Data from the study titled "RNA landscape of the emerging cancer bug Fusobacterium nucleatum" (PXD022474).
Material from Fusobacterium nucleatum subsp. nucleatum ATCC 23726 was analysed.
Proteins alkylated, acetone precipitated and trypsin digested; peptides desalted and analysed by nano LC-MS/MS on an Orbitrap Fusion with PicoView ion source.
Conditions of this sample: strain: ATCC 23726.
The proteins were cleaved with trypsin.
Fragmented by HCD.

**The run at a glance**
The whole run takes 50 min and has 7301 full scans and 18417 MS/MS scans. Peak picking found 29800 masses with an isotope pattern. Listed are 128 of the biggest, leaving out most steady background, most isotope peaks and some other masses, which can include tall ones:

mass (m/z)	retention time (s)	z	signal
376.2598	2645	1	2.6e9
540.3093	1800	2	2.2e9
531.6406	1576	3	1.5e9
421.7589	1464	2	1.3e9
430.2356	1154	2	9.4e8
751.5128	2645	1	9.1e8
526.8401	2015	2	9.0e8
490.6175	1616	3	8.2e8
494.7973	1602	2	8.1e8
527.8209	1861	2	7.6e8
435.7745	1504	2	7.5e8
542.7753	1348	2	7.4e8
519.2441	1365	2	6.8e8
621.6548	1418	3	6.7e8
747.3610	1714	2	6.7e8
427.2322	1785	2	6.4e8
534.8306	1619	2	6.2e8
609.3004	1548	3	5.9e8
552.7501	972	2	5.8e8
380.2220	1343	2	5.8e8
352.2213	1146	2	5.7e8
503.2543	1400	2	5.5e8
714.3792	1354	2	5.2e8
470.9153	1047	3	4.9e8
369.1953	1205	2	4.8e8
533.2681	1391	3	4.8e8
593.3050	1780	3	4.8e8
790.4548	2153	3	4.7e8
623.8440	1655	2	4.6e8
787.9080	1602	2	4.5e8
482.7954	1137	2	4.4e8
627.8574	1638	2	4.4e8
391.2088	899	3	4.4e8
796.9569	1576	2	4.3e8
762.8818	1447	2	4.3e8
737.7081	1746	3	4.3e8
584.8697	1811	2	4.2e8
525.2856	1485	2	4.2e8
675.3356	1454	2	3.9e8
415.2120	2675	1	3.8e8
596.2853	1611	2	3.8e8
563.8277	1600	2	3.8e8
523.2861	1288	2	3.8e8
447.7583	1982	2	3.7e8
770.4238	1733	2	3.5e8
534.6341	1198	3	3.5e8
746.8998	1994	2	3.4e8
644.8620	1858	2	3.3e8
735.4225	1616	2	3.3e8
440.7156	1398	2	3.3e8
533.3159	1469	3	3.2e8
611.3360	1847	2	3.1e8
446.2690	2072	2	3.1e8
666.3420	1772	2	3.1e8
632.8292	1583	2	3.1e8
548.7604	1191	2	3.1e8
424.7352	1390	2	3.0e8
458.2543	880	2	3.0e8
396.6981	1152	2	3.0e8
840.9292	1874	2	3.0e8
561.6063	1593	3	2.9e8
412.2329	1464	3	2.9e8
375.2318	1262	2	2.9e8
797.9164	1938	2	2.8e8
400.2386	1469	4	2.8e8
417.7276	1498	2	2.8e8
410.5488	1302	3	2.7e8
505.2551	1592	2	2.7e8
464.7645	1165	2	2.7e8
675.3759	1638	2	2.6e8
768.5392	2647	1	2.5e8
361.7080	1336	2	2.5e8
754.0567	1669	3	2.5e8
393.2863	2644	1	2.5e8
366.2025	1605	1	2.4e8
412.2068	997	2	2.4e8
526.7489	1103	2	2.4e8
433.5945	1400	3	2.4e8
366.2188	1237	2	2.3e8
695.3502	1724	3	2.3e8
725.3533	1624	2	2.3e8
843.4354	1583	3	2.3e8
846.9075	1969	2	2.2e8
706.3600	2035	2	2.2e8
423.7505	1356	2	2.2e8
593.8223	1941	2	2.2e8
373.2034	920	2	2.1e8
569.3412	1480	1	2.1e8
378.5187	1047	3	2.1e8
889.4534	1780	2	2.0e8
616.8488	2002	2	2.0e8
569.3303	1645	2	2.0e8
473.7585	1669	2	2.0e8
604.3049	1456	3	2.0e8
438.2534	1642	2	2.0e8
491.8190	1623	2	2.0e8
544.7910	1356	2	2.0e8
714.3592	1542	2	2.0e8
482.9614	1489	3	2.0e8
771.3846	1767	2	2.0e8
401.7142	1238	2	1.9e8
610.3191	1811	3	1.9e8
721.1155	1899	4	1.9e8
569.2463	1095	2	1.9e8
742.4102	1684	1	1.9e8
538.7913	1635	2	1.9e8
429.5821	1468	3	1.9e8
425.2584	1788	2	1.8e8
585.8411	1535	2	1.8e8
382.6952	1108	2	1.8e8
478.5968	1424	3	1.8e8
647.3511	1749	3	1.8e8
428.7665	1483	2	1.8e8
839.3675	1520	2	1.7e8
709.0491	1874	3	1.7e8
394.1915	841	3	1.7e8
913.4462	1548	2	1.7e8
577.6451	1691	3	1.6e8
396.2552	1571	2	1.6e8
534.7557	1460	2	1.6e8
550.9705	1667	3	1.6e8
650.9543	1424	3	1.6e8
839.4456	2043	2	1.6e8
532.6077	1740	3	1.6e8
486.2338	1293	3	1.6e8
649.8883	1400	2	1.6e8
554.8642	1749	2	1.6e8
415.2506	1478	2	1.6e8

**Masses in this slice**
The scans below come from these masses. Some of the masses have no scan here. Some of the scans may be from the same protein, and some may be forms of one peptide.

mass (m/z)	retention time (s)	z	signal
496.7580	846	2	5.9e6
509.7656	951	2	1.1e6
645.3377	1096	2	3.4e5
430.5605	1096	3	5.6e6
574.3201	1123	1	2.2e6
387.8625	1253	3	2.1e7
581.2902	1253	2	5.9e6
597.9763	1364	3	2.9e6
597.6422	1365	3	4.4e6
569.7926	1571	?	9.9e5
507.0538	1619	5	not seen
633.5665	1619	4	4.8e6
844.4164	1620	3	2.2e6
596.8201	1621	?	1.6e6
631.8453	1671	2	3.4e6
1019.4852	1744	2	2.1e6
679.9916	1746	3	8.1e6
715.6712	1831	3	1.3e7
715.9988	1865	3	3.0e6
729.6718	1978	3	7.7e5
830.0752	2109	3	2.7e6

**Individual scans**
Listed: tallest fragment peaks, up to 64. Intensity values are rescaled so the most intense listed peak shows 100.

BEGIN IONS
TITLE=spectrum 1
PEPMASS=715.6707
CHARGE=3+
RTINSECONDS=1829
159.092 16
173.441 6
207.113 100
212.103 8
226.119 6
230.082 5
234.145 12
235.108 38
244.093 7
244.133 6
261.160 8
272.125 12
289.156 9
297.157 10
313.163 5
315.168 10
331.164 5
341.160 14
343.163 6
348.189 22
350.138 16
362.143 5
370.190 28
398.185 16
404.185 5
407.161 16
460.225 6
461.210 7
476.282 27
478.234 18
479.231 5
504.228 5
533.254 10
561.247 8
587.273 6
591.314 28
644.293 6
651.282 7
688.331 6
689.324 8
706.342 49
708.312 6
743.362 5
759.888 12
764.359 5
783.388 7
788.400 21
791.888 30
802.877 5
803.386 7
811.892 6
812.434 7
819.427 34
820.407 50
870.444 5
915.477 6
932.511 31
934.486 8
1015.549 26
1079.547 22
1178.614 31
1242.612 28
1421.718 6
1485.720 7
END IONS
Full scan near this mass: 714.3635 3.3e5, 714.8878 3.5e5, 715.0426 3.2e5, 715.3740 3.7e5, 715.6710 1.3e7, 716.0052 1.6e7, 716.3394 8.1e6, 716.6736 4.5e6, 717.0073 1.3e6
Hits:
1. YADGVGPGWYM(ox)LIDDKNSK	near certain, 99%
From: glycerophosphodiester phosphodiesterase (glpQ, D5REY0)
Ions assigned:
- y2 +SK, 234.145
- y3 +N, 348.189
- y4 +K, 476.282
- y5 +D, 591.314
- y6 +D, 706.342
- y7 +I, 819.427
- y8 +L, 932.511
- y9 +M(ox), 1079.547
- y10 +Y, 1242.612
- y12 +GW, 1485.720
- y12^2+, 743.362
- y13^2+ +P, 791.888
- y14^2+ +G, 820.407
- b2 +YA, 235.108
- b3 +D, 350.138
- b4 +G, 407.161
- y3-NH3, 331.164
- y6-H2O, 688.331
- y6-NH3, 689.324
- y8-NH3, 915.477
- y9-CH4SO, 1015.549
- y10-CH4SO, 1178.614
- y12-CH4SO, 1421.718
- y13-CH4SO^2+, 759.888
- y14-CH4SO^2+, 788.400
- y14-NH3^2+, 811.892
- a2, 207.113
- internal GPG, 212.103
- internal ADG, 244.093
- internal DK, 244.133
- internal DGV, 272.125
- internal ADGV, 343.163
- internal GPGW, 398.185
- internal PGWY, 504.228
- immonium W, 159.092

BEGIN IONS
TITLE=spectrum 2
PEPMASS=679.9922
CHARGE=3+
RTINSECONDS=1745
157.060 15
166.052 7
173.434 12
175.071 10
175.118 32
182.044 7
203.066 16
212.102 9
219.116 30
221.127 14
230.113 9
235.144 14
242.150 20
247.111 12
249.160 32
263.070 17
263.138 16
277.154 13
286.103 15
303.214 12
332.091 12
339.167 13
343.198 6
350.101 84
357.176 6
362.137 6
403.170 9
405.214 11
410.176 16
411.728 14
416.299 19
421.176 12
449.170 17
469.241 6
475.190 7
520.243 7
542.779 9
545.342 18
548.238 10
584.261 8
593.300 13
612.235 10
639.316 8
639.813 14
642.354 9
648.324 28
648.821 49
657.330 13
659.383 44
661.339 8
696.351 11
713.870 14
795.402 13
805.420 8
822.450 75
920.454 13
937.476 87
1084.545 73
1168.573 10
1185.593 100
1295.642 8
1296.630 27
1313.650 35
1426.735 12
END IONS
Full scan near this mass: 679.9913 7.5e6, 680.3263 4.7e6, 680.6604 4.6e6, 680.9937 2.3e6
Hits:
1. SDM(ox)VYLQTFDYNELKR	near certain, 99%
From: glycerophosphodiester phosphodiesterase (glpQ, D5REY0)
Ions assigned:
- y1 +R, 175.118
- y2 +K, 303.214
- y3 +L, 416.299
- y4 +E, 545.342
- y5 +N, 659.383
- y6 +Y, 822.450
- y6^2+, 411.728
- y7 +D, 937.476
- y7^2+, 469.241
- y8 +F, 1084.545
- y8^2+, 542.779
- y9 +T, 1185.593
- y9^2+, 593.300
- y10 +Q, 1313.650
- y10^2+, 657.330
- y11 +L, 1426.735
- y11^2+, 713.870
- y12^2+ +Y, 795.402
- b2 +SD, 203.066
- b3 +M(ox), 350.101
- b4 +V, 449.170
- b5 +Y, 612.235
- y5-NH3, 642.354
- y6-NH3, 805.420
- y7-NH3, 920.454
- y9-NH3, 1168.573
- y10-H2O, 1295.642
- y10-NH3, 1296.630
- y10-H2O^2+, 648.324
- y10-NH3^2+, 648.821
- b3-CH4SO, 286.103
- b3-H2O, 332.091
- b5-CH4SO, 548.238
- a2, 175.071
- a4, 421.176
- internal QT-H2O, 212.102
- internal M(ox)V-CO, 219.116
- internal QT, 230.113
- internal VY-CO, 235.144
- internal LQ, 242.150
- internal M(ox)V, 247.111
- internal YL-CO, 249.160
- internal DM(ox), 263.070
- internal VY, 263.138
- internal YL, 277.154
- internal NEL-H2O, 339.167
- internal LQT, 343.198
- internal NEL, 357.176
- internal DM(ox)V, 362.137
- internal YLQ, 405.214
- internal M(ox)VY, 410.176
- internal YNEL, 520.243

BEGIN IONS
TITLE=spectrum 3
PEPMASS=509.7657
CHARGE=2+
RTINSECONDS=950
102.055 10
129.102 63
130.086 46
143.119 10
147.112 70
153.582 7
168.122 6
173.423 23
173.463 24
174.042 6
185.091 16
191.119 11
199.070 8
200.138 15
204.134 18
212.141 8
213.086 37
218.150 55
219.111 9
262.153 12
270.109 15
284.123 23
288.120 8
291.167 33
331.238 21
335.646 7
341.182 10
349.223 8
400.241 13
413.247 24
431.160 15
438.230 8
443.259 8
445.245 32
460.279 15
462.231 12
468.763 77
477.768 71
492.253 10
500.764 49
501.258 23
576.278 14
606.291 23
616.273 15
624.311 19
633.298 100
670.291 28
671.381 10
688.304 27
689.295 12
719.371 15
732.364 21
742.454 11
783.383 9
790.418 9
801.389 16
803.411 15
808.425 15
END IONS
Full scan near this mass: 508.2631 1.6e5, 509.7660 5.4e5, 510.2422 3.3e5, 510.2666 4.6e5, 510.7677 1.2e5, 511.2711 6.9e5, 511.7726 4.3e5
Hits:
1. (+26)-EGAM(ox)KEIAK	likely, 80%
2. something unlisted	long shot, 20%
From: glycerophosphodiester phosphodiesterase (glpQ, D5REY0), if the peptide is right
Ions assigned:
- y1 +K, 147.112
- y2 +A, 218.150
- y3 +I, 331.238
- y4 +E, 460.279
- b2 +(+26)-EG, 213.086
- b3 +A, 284.123
- b4 +M(ox), 431.160
- b6 +KE, 688.304
- b7 +I, 801.389
- y1-H2O, 129.102
- y1-NH3, 130.086
- y2-H2O, 200.138
- b6-H2O, 670.291
- b6-H2O^2+, 335.646
- b7-H2O, 783.383
- b8-CH4SO, 808.425
- a2, 185.091
- prec-CH4SO^2+, 477.768
- prec-H2O^2+, 500.764
- prec-NH3^2+, 501.258
- immonium E, 102.055

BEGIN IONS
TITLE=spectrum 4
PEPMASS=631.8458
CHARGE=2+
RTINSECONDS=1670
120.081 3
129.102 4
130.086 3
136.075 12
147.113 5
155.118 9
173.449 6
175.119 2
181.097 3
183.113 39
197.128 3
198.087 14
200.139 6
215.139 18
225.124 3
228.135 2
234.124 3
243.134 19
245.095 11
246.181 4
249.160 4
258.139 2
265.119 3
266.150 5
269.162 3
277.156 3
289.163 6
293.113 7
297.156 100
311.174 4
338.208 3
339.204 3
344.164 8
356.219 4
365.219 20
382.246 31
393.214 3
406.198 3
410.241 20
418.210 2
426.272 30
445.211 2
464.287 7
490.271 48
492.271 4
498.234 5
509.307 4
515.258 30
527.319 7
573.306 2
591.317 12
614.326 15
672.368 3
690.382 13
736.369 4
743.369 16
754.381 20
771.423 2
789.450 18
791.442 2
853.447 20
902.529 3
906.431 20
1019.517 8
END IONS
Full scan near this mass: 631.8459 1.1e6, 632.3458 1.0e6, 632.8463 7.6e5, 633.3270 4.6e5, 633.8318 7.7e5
Hits:
1. (+26)-VGNIVYTPM(ox)VK	very likely, 85%
2. something unlisted	long shot, 15%
From: glycerophosphodiester phosphodiesterase (glpQ, D5REY0)
Ions assigned:
- y1 +K, 147.113
- y2 +V, 246.181
- y3 +M(ox), 393.214
- y4 +P, 490.271
- y5 +T, 591.317
- y6 +Y, 754.381
- y7 +V, 853.447
- b2 +(+26)-VG, 183.113
- b3 +N, 297.156
- b4 +I, 410.241
- b5 +V, 509.307
- b6 +Y, 672.368
- y1-H2O, 129.102
- y1-NH3, 130.086
- y4-CH4SO, 426.272
- y5-CH4SO, 527.319
- y5-H2O, 573.306
- y6-CH4SO, 690.382
- y6-H2O, 736.369
- y7-CH4SO, 789.450
- y8-CH4SO, 902.529
- a2, 155.118
- a3, 269.162
- a4, 382.246
- internal NI-CO, 200.139
- internal NI, 228.135
- internal PM(ox), 245.095
- internal YT, 265.119
- internal PM(ox)V, 344.164
- internal TPM(ox)V, 445.211
- immonium Y, 136.075

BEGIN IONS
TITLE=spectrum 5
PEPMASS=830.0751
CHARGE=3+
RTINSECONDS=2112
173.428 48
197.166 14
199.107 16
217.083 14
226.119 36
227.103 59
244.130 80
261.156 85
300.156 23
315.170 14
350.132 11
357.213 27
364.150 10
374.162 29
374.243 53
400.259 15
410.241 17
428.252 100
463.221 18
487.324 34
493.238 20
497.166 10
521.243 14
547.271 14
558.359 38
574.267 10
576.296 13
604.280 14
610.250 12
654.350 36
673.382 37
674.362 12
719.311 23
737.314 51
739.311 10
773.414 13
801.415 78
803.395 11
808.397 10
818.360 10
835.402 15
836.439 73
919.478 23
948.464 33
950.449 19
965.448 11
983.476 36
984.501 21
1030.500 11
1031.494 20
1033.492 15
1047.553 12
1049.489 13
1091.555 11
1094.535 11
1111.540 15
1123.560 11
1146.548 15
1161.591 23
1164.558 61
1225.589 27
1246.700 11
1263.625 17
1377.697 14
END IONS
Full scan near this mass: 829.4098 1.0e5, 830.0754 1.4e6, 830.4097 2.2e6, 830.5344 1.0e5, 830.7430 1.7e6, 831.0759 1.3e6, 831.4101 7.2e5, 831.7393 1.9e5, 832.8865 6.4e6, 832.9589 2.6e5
Hits:
1. KDALPEFFTDVNQM(ox)YDALLNK	near certain, 99%
From: glycerophosphodiester phosphodiesterase (glpQ, D5REY0)
Ions assigned:
- y2 +NK, 261.156
- y3 +L, 374.243
- y4 +L, 487.324
- y5 +A, 558.359
- y6 +D, 673.382
- y7 +Y, 836.439
- y8 +M(ox), 983.476
- y9 +Q, 1111.540
- y10 +N, 1225.589
- b2 +KD, 244.130
- b3 +A, 315.170
- b4 +L, 428.252
- b6 +PE, 654.350
- b7 +F, 801.415
- b8 +F, 948.464
- b10 +TD, 1164.558
- b11 +V, 1263.625
- y3-NH3, 357.213
- y9-CH4SO, 1047.553
- y9-NH3, 1094.535
- y9-H2O^2+, 547.271
- y10-CH4SO, 1161.591
- y14-H2O^2+, 835.402
- b2-H2O, 226.119
- b2-NH3, 227.103
- b4-H2O, 410.241
- b10-H2O, 1146.548
- b10-NH3^2+, 574.267
- b14-NH3^2+, 818.360
- b18-NH3^2+, 1049.489
- a4, 400.259
- a7, 773.414
- internal TD, 217.083
- internal DAL, 300.156
- internal FTD, 364.150
- internal FTDV, 463.221
- internal PEFF, 521.243
- internal PEFFTD, 737.314

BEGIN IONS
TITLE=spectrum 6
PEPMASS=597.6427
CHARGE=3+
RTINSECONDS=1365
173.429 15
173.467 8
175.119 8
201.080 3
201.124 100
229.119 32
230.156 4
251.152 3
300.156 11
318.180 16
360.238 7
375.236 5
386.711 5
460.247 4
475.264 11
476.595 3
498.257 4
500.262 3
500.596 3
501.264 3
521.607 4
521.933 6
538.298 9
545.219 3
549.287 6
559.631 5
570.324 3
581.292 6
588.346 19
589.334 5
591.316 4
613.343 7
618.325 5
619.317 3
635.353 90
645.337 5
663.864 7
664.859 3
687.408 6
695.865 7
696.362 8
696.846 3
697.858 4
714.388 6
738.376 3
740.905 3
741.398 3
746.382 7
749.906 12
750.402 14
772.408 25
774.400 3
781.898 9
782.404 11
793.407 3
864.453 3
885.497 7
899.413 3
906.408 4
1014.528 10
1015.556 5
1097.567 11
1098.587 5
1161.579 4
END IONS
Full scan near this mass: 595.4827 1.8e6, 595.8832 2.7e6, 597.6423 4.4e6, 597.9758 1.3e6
Hits:
1. DIATTKM(ox)ELHPYTVR	near certain, 99%
From: glycerophosphodiester phosphodiesterase (glpQ, D5REY0)
Ions assigned:
- y1 +R, 175.119
- y3 +TV, 375.236
- y4 +Y, 538.298
- y5 +P, 635.353
- y5^2+, 318.180
- y6 +H, 772.408
- y6^2+, 386.711
- y7 +L, 885.497
- y8 +E, 1014.528
- y9 +M(ox), 1161.579
- y9^2+, 581.292
- y10^2+ +K, 645.337
- y11^2+ +T, 695.865
- y12^2+ +T, 746.382
- y13^2+ +A, 781.898
- y13^3+, 521.607
- b2 +DI, 229.119
- b3 +A, 300.156
- y5-NH3, 618.325
- y10-CH4SO^2+, 613.343
- y11-CH4SO^2+, 663.864
- y12-CH4SO^2+, 714.388
- y13-CH4SO^2+, 749.906
- a2, 201.124
- internal LH, 251.152
- y11^2+ isotope, 696.362
- y13-CH4SO^2+ isotope, 750.402
- y13^2+ isotope, 782.404

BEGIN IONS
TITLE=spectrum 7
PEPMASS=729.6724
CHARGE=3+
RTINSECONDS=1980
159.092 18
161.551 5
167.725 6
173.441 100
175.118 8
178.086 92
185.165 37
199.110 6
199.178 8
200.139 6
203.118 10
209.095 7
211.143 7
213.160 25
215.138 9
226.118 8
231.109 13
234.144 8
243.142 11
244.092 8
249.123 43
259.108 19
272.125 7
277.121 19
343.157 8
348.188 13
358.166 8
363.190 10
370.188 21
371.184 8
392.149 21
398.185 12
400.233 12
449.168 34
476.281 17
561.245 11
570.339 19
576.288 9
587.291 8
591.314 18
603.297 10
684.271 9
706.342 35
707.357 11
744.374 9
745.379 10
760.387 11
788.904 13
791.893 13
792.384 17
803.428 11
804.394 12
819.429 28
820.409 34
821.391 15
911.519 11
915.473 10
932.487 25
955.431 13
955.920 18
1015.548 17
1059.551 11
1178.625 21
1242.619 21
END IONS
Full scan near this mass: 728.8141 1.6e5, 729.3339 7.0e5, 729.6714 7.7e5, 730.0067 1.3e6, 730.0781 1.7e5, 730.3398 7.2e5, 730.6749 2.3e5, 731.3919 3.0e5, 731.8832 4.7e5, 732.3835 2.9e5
Relative to scan 1, this peptide measures about 42.01 Da heavier. The peaks in common include scan 1's y3, y4, y5, y6, y7, y10, y13^2+ and y14^2+. Moved by the same mass: scan 1's b2 to 277.121, b3 to 392.149, b4 to 449.168.
Hits:
1. (ac)-YADGVGPGWYM(ox)LIDDKNSK	very likely, 85%
2. something unlisted	long shot, 15%
From: glycerophosphodiester phosphodiesterase (glpQ, D5REY0)
Ions assigned:
- y2 +SK, 234.144
- y3 +N, 348.188
- y4 +K, 476.281
- y5 +D, 591.314
- y6 +D, 706.342
- y7 +I, 819.429
- y8 +L, 932.487
- y10 +YM(ox), 1242.619
- y13^2+ +PGW, 791.893
- y14^2+ +G, 820.409
- b2 +(ac)-YA, 277.121
- b3 +D, 392.149
- b4 +G, 449.168
- y8-NH3, 915.473
- y9-CH4SO, 1015.548
- b2-H2O, 259.108
- a1, 178.086
- a2, 249.123
- internal DGV, 272.125
- internal GPGW, 398.185
- immonium W, 159.092

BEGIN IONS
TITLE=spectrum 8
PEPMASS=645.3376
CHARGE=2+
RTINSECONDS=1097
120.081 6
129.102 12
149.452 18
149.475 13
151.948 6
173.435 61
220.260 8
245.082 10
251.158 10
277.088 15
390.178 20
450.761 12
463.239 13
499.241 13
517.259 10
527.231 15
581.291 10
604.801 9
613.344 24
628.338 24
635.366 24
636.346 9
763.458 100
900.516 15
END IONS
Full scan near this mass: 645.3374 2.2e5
Hits:
1. M(ox)ELHPYTVRK	very likely, 90%
From: glycerophosphodiester phosphodiesterase (glpQ, D5REY0)
Ions assigned:
- y6, 763.458
- y7 +H, 900.516
- y7^2+, 450.761
- b2 +M(ox)E, 277.088
- b3 +L, 390.178
- b4 +H, 527.231
- y1-H2O, 129.102
- a4, 499.241
- prec-CH4SO^2+, 613.344
- prec-H2O^2+, 636.346

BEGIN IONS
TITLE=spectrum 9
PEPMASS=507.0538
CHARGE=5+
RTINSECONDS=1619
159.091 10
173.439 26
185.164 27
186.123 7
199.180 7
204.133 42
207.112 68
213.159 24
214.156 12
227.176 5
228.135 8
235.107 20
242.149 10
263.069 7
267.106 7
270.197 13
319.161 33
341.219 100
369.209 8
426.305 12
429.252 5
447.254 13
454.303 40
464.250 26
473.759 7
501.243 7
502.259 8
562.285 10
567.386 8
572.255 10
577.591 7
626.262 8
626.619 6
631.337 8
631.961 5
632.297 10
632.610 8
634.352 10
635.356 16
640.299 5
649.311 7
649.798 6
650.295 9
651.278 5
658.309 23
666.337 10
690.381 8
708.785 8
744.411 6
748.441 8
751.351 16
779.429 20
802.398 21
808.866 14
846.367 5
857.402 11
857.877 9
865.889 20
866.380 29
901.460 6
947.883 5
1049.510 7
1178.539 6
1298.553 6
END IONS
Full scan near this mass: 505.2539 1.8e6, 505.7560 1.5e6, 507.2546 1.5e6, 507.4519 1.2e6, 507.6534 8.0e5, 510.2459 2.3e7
Hits:
1. LVQLIAYNDWHETEEKDKN(deam)GK	near certain, 99%
From: glycerophosphodiester phosphodiesterase (glpQ, D5REY0)
Ions assigned:
- y2 +GK, 204.133
- y3 +N(deam), 319.161
- y4 +K, 447.254
- y5 +D, 562.285
- y6 +K, 690.381
- y9 +TEE, 1049.510
- y10 +E, 1178.539
- y11^2+ +H, 658.309
- y12^2+ +W, 751.351
- y12^3+, 501.243
- y13^2+ +D, 808.866
- y14^2+ +N, 865.889
- y14^3+, 577.591
- b2 +LV, 213.159
- b3 +Q, 341.219
- b4 +L, 454.303
- b5 +I, 567.386
- y2-H2O, 186.123
- y7-NH3, 802.398
- y11-H2O^2+, 649.311
- y11-NH3^2+, 649.798
- a2, 185.164
- a4, 426.305
- internal LI-CO, 199.180
- internal AY-CO, 207.112
- internal QL-CO, 214.156
- internal LI, 227.176
- internal VQ, 228.135
- internal AY, 235.107
- internal QL, 242.149
- internal HE, 267.106
- immonium W, 159.091

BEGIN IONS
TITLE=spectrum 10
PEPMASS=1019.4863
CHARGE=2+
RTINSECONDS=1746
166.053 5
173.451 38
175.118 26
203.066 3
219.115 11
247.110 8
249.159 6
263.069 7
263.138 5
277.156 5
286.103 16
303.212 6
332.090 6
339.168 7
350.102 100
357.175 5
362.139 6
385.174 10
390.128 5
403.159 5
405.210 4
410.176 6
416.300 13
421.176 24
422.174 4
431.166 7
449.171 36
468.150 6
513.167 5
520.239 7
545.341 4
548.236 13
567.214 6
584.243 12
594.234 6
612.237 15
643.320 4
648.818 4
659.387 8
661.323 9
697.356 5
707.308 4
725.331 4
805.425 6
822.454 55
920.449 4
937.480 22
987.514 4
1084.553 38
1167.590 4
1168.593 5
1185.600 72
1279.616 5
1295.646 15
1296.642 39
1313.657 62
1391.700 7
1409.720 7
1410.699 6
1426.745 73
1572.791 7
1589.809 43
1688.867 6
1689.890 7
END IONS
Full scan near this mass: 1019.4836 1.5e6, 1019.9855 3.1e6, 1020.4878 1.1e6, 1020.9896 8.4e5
Same neutral mass as scan 2, in a different charge state and at about the same time. The peaks in common include that scan's y4, y5, y6, y7, y8, y9, y10 and y11.
Hits:
1. SDM(ox)VYLQTFDYNELKR	near certain, 99%
From: glycerophosphodiester phosphodiesterase (glpQ, D5REY0)
Ions assigned:
- y1 +R, 175.118
- y2 +K, 303.212
- y3 +L, 416.300
- y4 +E, 545.341
- y5 +N, 659.387
- y6 +Y, 822.454
- y7 +D, 937.480
- y8 +F, 1084.553
- y9 +T, 1185.600
- y10 +Q, 1313.657
- y11 +L, 1426.745
- y12 +Y, 1589.809
- y13 +V, 1688.867
- b2 +SD, 203.066
- b3 +M(ox), 350.102
- b4 +V, 449.171
- b5 +Y, 612.237
- b6 +L, 725.331
- y6-NH3, 805.425
- y7-NH3, 920.449
- y9-H2O, 1167.590
- y10-H2O, 1295.646
- y10-NH3, 1296.642
- y10-NH3^2+, 648.818
- y11-NH3, 1409.720
- y12-NH3, 1572.791
- b3-CH4SO, 286.103
- b3-H2O, 332.090
- b4-CH4SO, 385.174
- b4-H2O, 431.166
- b5-CH4SO, 548.236
- b5-H2O, 594.234
- b6-CH4SO, 661.323
- b6-H2O, 707.308
- a4, 421.176
- a5, 584.243
- internal YL-CO, 249.159
- internal DM(ox), 263.069
- internal YL, 277.156
- internal DM(ox)V, 362.139
- internal M(ox)VY, 410.176
- y9-H2O isotope, 1168.593

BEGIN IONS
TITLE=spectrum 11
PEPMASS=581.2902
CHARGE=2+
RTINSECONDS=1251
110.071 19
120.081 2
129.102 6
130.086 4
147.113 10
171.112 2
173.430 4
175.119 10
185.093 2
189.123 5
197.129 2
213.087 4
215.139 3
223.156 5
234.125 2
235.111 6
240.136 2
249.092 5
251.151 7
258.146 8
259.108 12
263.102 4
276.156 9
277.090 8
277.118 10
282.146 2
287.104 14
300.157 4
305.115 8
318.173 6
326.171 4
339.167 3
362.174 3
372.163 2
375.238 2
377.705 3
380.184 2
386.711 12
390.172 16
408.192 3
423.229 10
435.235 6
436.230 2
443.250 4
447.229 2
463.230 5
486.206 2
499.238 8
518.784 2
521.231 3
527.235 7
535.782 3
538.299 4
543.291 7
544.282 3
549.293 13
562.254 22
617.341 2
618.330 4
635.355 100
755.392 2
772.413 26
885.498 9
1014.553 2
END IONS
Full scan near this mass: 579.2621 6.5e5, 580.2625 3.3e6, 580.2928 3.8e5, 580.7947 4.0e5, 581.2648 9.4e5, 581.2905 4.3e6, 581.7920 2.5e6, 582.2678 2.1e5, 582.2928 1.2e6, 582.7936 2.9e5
Relative to scan 8, this peptide measures about 128.09 Da lighter. Recurring here: scan 8's b2, b3 and b4. Moved by the same mass, divided by the ion's charge: that scan's y6 to 635.355 (y5 here), y7 to 772.413 (y6 here), y7^2+ to 386.711 (y6^2+ here).
Hits:
1. M(ox)ELHPYTVR	near certain, 99%
From: glycerophosphodiester phosphodiesterase (glpQ, D5REY0)
Ions assigned:
- y1 +R, 175.119
- y3 +TV, 375.238
- y4 +Y, 538.299
- y5 +P, 635.355
- y6 +H, 772.413
- y6^2+, 386.711
- y7 +L, 885.498
- y7^2+, 443.250
- y8 +E, 1014.553
- b2 +M(ox)E, 277.090
- b3 +L, 390.172
- b4 +H, 527.235
- y5-H2O, 617.341
- y5-NH3, 618.330
- y6-NH3, 755.392
- y6-H2O^2+, 377.705
- b2-CH4SO, 213.087
- b3-CH4SO, 326.171
- b3-H2O, 372.163
- b4-CH4SO, 463.230
- a2, 249.092
- a3, 362.174
- a4, 499.238
- prec-CH4SO^2+, 549.293
- internal LH-CO, 223.156
- internal LH, 251.151
- immonium H, 110.071

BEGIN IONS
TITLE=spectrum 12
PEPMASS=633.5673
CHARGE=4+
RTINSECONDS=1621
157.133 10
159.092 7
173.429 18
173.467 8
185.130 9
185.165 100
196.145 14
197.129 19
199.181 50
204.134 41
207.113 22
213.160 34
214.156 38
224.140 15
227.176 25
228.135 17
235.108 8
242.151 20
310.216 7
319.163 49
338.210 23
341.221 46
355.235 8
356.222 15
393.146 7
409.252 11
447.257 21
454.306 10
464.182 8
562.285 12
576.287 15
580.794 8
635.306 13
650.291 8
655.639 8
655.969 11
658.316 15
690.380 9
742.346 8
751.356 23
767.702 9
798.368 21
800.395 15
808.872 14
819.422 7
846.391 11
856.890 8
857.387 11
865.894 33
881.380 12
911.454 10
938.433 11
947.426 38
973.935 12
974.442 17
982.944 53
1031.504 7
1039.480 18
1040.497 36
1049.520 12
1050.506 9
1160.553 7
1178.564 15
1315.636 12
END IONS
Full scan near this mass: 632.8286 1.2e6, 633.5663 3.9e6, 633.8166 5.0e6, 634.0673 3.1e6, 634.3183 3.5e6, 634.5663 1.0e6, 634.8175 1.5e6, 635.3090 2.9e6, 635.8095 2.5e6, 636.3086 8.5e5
Same neutral mass as scan 9, at another charge and at about the same time. Recurring here: that scan's y5, y6, y9, y10, y11^2+, y12^2+, y13^2+ and y14^2+.
Hits:
1. LVQLIAYNDWHETEEKDKN(deam)GK	near certain, 98%
From: glycerophosphodiester phosphodiesterase (glpQ, D5REY0)
Ions assigned:
- y2 +GK, 204.134
- y3 +N(deam), 319.163
- y4 +K, 447.257
- y5 +D, 562.285
- y6 +K, 690.380
- y7 +E, 819.422
- y9 +TE, 1049.520
- y10 +E, 1178.564
- y11 +H, 1315.636
- y11^2+, 658.316
- y12^2+ +W, 751.356
- y13^2+ +D, 808.872
- y14^2+ +N, 865.894
- y15^2+ +Y, 947.426
- y16^2+ +A, 982.944
- y16^3+, 655.639
- y17^2+ +I, 1039.480
- b2 +LV, 213.160
- b3 +Q, 341.221
- b4 +L, 454.306
- y9-H2O, 1031.504
- y10-H2O, 1160.553
- y12-H2O^2+, 742.346
- y14-H2O^2+, 856.890
- y14-NH3^2+, 857.387
- y15-H2O^2+, 938.433
- y16-H2O^2+, 973.935
- y16-NH3^2+, 974.442
- a2, 185.165
- internal IA-CO, 157.133
- internal IA, 185.130
- internal LI-CO, 199.181
- internal AY-CO, 207.113
- internal QL-CO, 214.156
- internal LI, 227.176
- internal VQ, 228.135
- internal AY, 235.108
- internal QL, 242.151
- internal QLI, 355.235
- internal YND, 393.146
- internal AYND, 464.182
- immonium W, 159.092
- y16^3+ isotope, 655.969

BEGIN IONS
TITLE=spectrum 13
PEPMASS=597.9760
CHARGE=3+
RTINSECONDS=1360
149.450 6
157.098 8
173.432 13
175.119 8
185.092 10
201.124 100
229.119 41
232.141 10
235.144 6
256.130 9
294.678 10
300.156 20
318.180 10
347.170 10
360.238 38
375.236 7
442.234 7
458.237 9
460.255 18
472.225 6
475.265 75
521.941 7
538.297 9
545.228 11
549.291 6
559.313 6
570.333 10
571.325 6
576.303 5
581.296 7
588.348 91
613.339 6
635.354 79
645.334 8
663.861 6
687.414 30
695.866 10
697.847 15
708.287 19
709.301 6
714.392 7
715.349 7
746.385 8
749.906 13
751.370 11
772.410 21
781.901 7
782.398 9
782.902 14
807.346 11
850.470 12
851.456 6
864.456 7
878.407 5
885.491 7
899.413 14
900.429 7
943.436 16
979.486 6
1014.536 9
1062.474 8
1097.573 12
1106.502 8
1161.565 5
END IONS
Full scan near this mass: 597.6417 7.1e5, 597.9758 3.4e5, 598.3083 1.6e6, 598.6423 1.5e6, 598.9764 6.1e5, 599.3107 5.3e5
Hits:
1. DIATTKM(ox)ELHPYTVR via the M+1 peak	near certain, 99%
From: glycerophosphodiester phosphodiesterase (glpQ, D5REY0)
Ions assigned:
- y1 +R, 175.119
- y3 +TV, 375.236
- y4 +Y, 538.297
- y5 +P, 635.354
- y5^2+, 318.180
- y6 +H, 772.410
- y7 +L, 885.491
- y8 +E, 1014.536
- y9 +M(ox), 1161.565
- y9^2+, 581.296
- y10^2+ +K, 645.334
- y11^2+ +T, 695.866
- y12^2+ +T, 746.385
- y13^2+ +A, 781.901
- b2 +DI, 229.119
- b3 +A, 300.156
- y9-CH4SO, 1097.573
- y9-CH4SO^2+, 549.291
- y10-CH4SO^2+, 613.339
- y11-CH4SO^2+, 663.861
- y13-CH4SO^2+, 749.906
- a2, 201.124
- y13^2+ isotope, 782.398
- y13^2+ 2nd isotope, 782.902

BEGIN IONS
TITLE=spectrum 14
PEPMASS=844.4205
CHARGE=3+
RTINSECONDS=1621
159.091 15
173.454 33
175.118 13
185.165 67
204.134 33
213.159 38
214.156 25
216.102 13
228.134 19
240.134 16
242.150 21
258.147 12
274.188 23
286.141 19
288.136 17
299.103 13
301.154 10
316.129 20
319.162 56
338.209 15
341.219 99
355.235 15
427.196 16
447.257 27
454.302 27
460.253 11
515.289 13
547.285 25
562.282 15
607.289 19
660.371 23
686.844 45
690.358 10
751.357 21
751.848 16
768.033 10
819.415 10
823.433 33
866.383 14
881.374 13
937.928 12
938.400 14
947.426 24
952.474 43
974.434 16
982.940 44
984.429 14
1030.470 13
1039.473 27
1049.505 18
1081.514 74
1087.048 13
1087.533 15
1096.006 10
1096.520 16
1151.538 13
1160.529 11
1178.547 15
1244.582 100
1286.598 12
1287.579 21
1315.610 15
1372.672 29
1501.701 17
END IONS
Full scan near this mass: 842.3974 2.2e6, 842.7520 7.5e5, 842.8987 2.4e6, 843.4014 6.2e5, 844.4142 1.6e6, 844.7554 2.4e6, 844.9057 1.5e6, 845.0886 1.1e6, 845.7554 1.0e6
Same neutral mass as scan 12, at another charge and at about the same time. The peaks in common include scan 12's y7, y9, y10, y11, y12^2+, y15^2+, y16^2+ and y17^2+.
Hits:
1. LVQLIAYNDWHETEEKDKN(deam)GK	near certain, 98%
From: glycerophosphodiester phosphodiesterase (glpQ, D5REY0)
Ions assigned:
- y2 +GK, 204.134
- y3 +N(deam), 319.162
- y4 +K, 447.257
- y5 +D, 562.282
- y7 +EK, 819.415
- y9 +TE, 1049.505
- y10 +E, 1178.547
- y11 +H, 1315.610
- y12 +W, 1501.701
- y12^2+, 751.357
- y15^2+ +YND, 947.426
- y16^2+ +A, 982.940
- y17^2+ +I, 1039.473
- y18^2+ +L, 1096.006
- b2 +LV, 213.159
- b3 +Q, 341.219
- b4 +L, 454.302
- y10-H2O, 1160.529
- y15-H2O^2+, 938.400
- y16-NH3^2+, 974.434
- y17-H2O^2+, 1030.470
- y19-NH3^2+, 1151.538
- a2, 185.165
- internal QL-CO, 214.156
- internal VQ, 228.134
- internal EK-H2O, 240.134
- internal QL, 242.150
- internal EK, 258.147
- internal QLI, 355.235
- immonium W, 159.091

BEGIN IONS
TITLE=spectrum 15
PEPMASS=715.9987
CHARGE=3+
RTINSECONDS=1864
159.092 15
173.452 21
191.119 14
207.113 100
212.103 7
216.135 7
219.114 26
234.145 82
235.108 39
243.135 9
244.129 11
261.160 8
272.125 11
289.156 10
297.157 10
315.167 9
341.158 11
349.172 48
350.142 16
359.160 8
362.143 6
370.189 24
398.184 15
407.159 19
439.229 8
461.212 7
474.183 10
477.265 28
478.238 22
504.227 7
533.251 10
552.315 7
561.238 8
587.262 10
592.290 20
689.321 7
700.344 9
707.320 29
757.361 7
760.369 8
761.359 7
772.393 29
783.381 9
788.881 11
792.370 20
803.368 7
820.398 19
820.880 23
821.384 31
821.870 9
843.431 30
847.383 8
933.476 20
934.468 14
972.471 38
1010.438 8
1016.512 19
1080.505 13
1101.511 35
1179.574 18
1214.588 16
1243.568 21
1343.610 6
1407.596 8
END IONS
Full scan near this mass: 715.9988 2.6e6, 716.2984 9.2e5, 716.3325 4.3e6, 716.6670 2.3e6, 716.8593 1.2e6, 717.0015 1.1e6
Relative to scan 1, this peptide measures about 0.98 Da heavier. The peaks in common include that scan's b2, b4 and y2. Moved by the same mass: that scan's y3 to 349.172, y4 to 477.265, y5 to 592.290, y6 to 707.320, y7 to 820.398.
Hits:
1. YADGVGPGWYM(ox)LIDDKN(deam)SK	near certain, 98%
From: glycerophosphodiester phosphodiesterase (glpQ, D5REY0)
Ions assigned:
- y2 +SK, 234.145
- y3 +N(deam), 349.172
- y4 +K, 477.265
- y5 +D, 592.290
- y6 +D, 707.320
- y7 +I, 820.398
- y8 +L, 933.476
- y9 +M(ox), 1080.505
- y10 +Y, 1243.568
- y13^2+ +PGW, 792.370
- y14^2+ +G, 820.880
- b2 +YA, 235.108
- b4 +DG, 407.159
- y2-H2O, 216.135
- y6-H2O, 689.321
- y7-NH3, 803.368
- y10-CH4SO, 1179.574
- y13-CH4SO^2+, 760.369
- y13-H2O^2+, 783.381
- y14-CH4SO^2+, 788.881
- a2, 207.113
- internal GPG, 212.103
- internal DK, 244.129
- internal DGV, 272.125
- internal PGW, 341.158
- internal DDKN(deam), 474.183
- immonium W, 159.092
- y14^2+ isotope, 821.384

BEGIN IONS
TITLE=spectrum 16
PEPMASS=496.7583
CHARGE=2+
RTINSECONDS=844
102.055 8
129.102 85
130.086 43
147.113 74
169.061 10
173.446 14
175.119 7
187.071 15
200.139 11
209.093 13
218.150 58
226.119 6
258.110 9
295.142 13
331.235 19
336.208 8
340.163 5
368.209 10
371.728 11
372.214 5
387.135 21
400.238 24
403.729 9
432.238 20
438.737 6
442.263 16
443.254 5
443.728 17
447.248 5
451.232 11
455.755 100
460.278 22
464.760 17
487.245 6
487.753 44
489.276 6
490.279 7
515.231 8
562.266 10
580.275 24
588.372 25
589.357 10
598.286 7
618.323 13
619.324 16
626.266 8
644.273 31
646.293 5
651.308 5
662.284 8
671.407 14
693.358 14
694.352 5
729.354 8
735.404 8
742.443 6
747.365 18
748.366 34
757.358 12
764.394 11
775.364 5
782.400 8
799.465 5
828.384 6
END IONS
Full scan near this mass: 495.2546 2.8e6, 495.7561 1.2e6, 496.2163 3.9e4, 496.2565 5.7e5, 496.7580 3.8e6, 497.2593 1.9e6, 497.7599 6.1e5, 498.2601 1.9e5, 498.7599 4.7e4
Hits:
1. EGAM(ox)KEIAK	near certain, 99%
From: glycerophosphodiester phosphodiesterase (glpQ, D5REY0)
Ions assigned:
- y1 +K, 147.113
- y2 +A, 218.150
- y3 +I, 331.235
- y4 +E, 460.278
- y5 +K, 588.372
- y6 +M(ox), 735.404
- y6^2+, 368.209
- y7^2+ +A, 403.729
- y8^2+ +G, 432.238
- b2 +EG, 187.071
- b3 +A, 258.110
- b6 +M(ox)KE, 662.284
- b7 +I, 775.364
- y1-H2O, 129.102
- y1-NH3, 130.086
- y2-H2O, 200.139
- y4-H2O, 442.263
- y4-NH3, 443.254
- y6-CH4SO, 671.407
- y6-CH4SO^2+, 336.208
- y7-CH4SO, 742.443
- y7-CH4SO^2+, 371.728
- y8-CH4SO, 799.465
- y8-CH4SO^2+, 400.238
- b2-H2O, 169.061
- b4-H2O, 387.135
- b5-H2O, 515.231
- b6-CH4SO, 598.286
- b6-H2O, 644.273
- b7-H2O, 757.358
- b8-H2O, 828.384
- a1, 102.055
- prec-CH4SO^2+, 464.760
- prec-H2O^2+, 487.753

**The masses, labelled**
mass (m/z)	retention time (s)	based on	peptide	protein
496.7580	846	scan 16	EGAM(ox)KEIAK	glpQ
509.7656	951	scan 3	(+26)-EGAM(ox)KEIAK (uncertain)	glpQ, if the peptide is right
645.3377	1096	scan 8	M(ox)ELHPYTVRK	glpQ
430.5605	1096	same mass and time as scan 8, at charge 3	M(ox)ELHPYTVRK	glpQ
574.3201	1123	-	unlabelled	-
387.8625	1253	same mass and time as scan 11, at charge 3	M(ox)ELHPYTVR	glpQ
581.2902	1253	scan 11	M(ox)ELHPYTVR	glpQ
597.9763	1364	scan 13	DIATTKM(ox)ELHPYTVR via the M+1 peak	glpQ
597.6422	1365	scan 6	DIATTKM(ox)ELHPYTVR	glpQ
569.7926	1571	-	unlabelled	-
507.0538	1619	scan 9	LVQLIAYNDWHETEEKDKN(deam)GK	glpQ
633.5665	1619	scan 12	LVQLIAYNDWHETEEKDKN(deam)GK	glpQ
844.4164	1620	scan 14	LVQLIAYNDWHETEEKDKN(deam)GK	glpQ
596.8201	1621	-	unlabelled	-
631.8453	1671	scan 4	(+26)-VGNIVYTPM(ox)VK	glpQ
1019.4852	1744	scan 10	SDM(ox)VYLQTFDYNELKR	glpQ
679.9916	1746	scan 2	SDM(ox)VYLQTFDYNELKR	glpQ
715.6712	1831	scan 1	YADGVGPGWYM(ox)LIDDKNSK	glpQ
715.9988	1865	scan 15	YADGVGPGWYM(ox)LIDDKN(deam)SK	glpQ
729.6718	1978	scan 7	(ac)-YADGVGPGWYM(ox)LIDDKNSK	glpQ
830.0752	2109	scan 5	KDALPEFFTDVNQM(ox)YDALLNK	glpQ

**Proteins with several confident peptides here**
- Scans 1, 2, 4, 5, 6, 7, 8, 9, 10, 11, 12, 13, 14, 15 and 16: 9 peptides of glycerophosphodiester phosphodiesterase (glpQ, D5REY0). These scans cover residues 196-211, 226-246 and 258-332 of its 357 residues. Scan 3 may belong here too.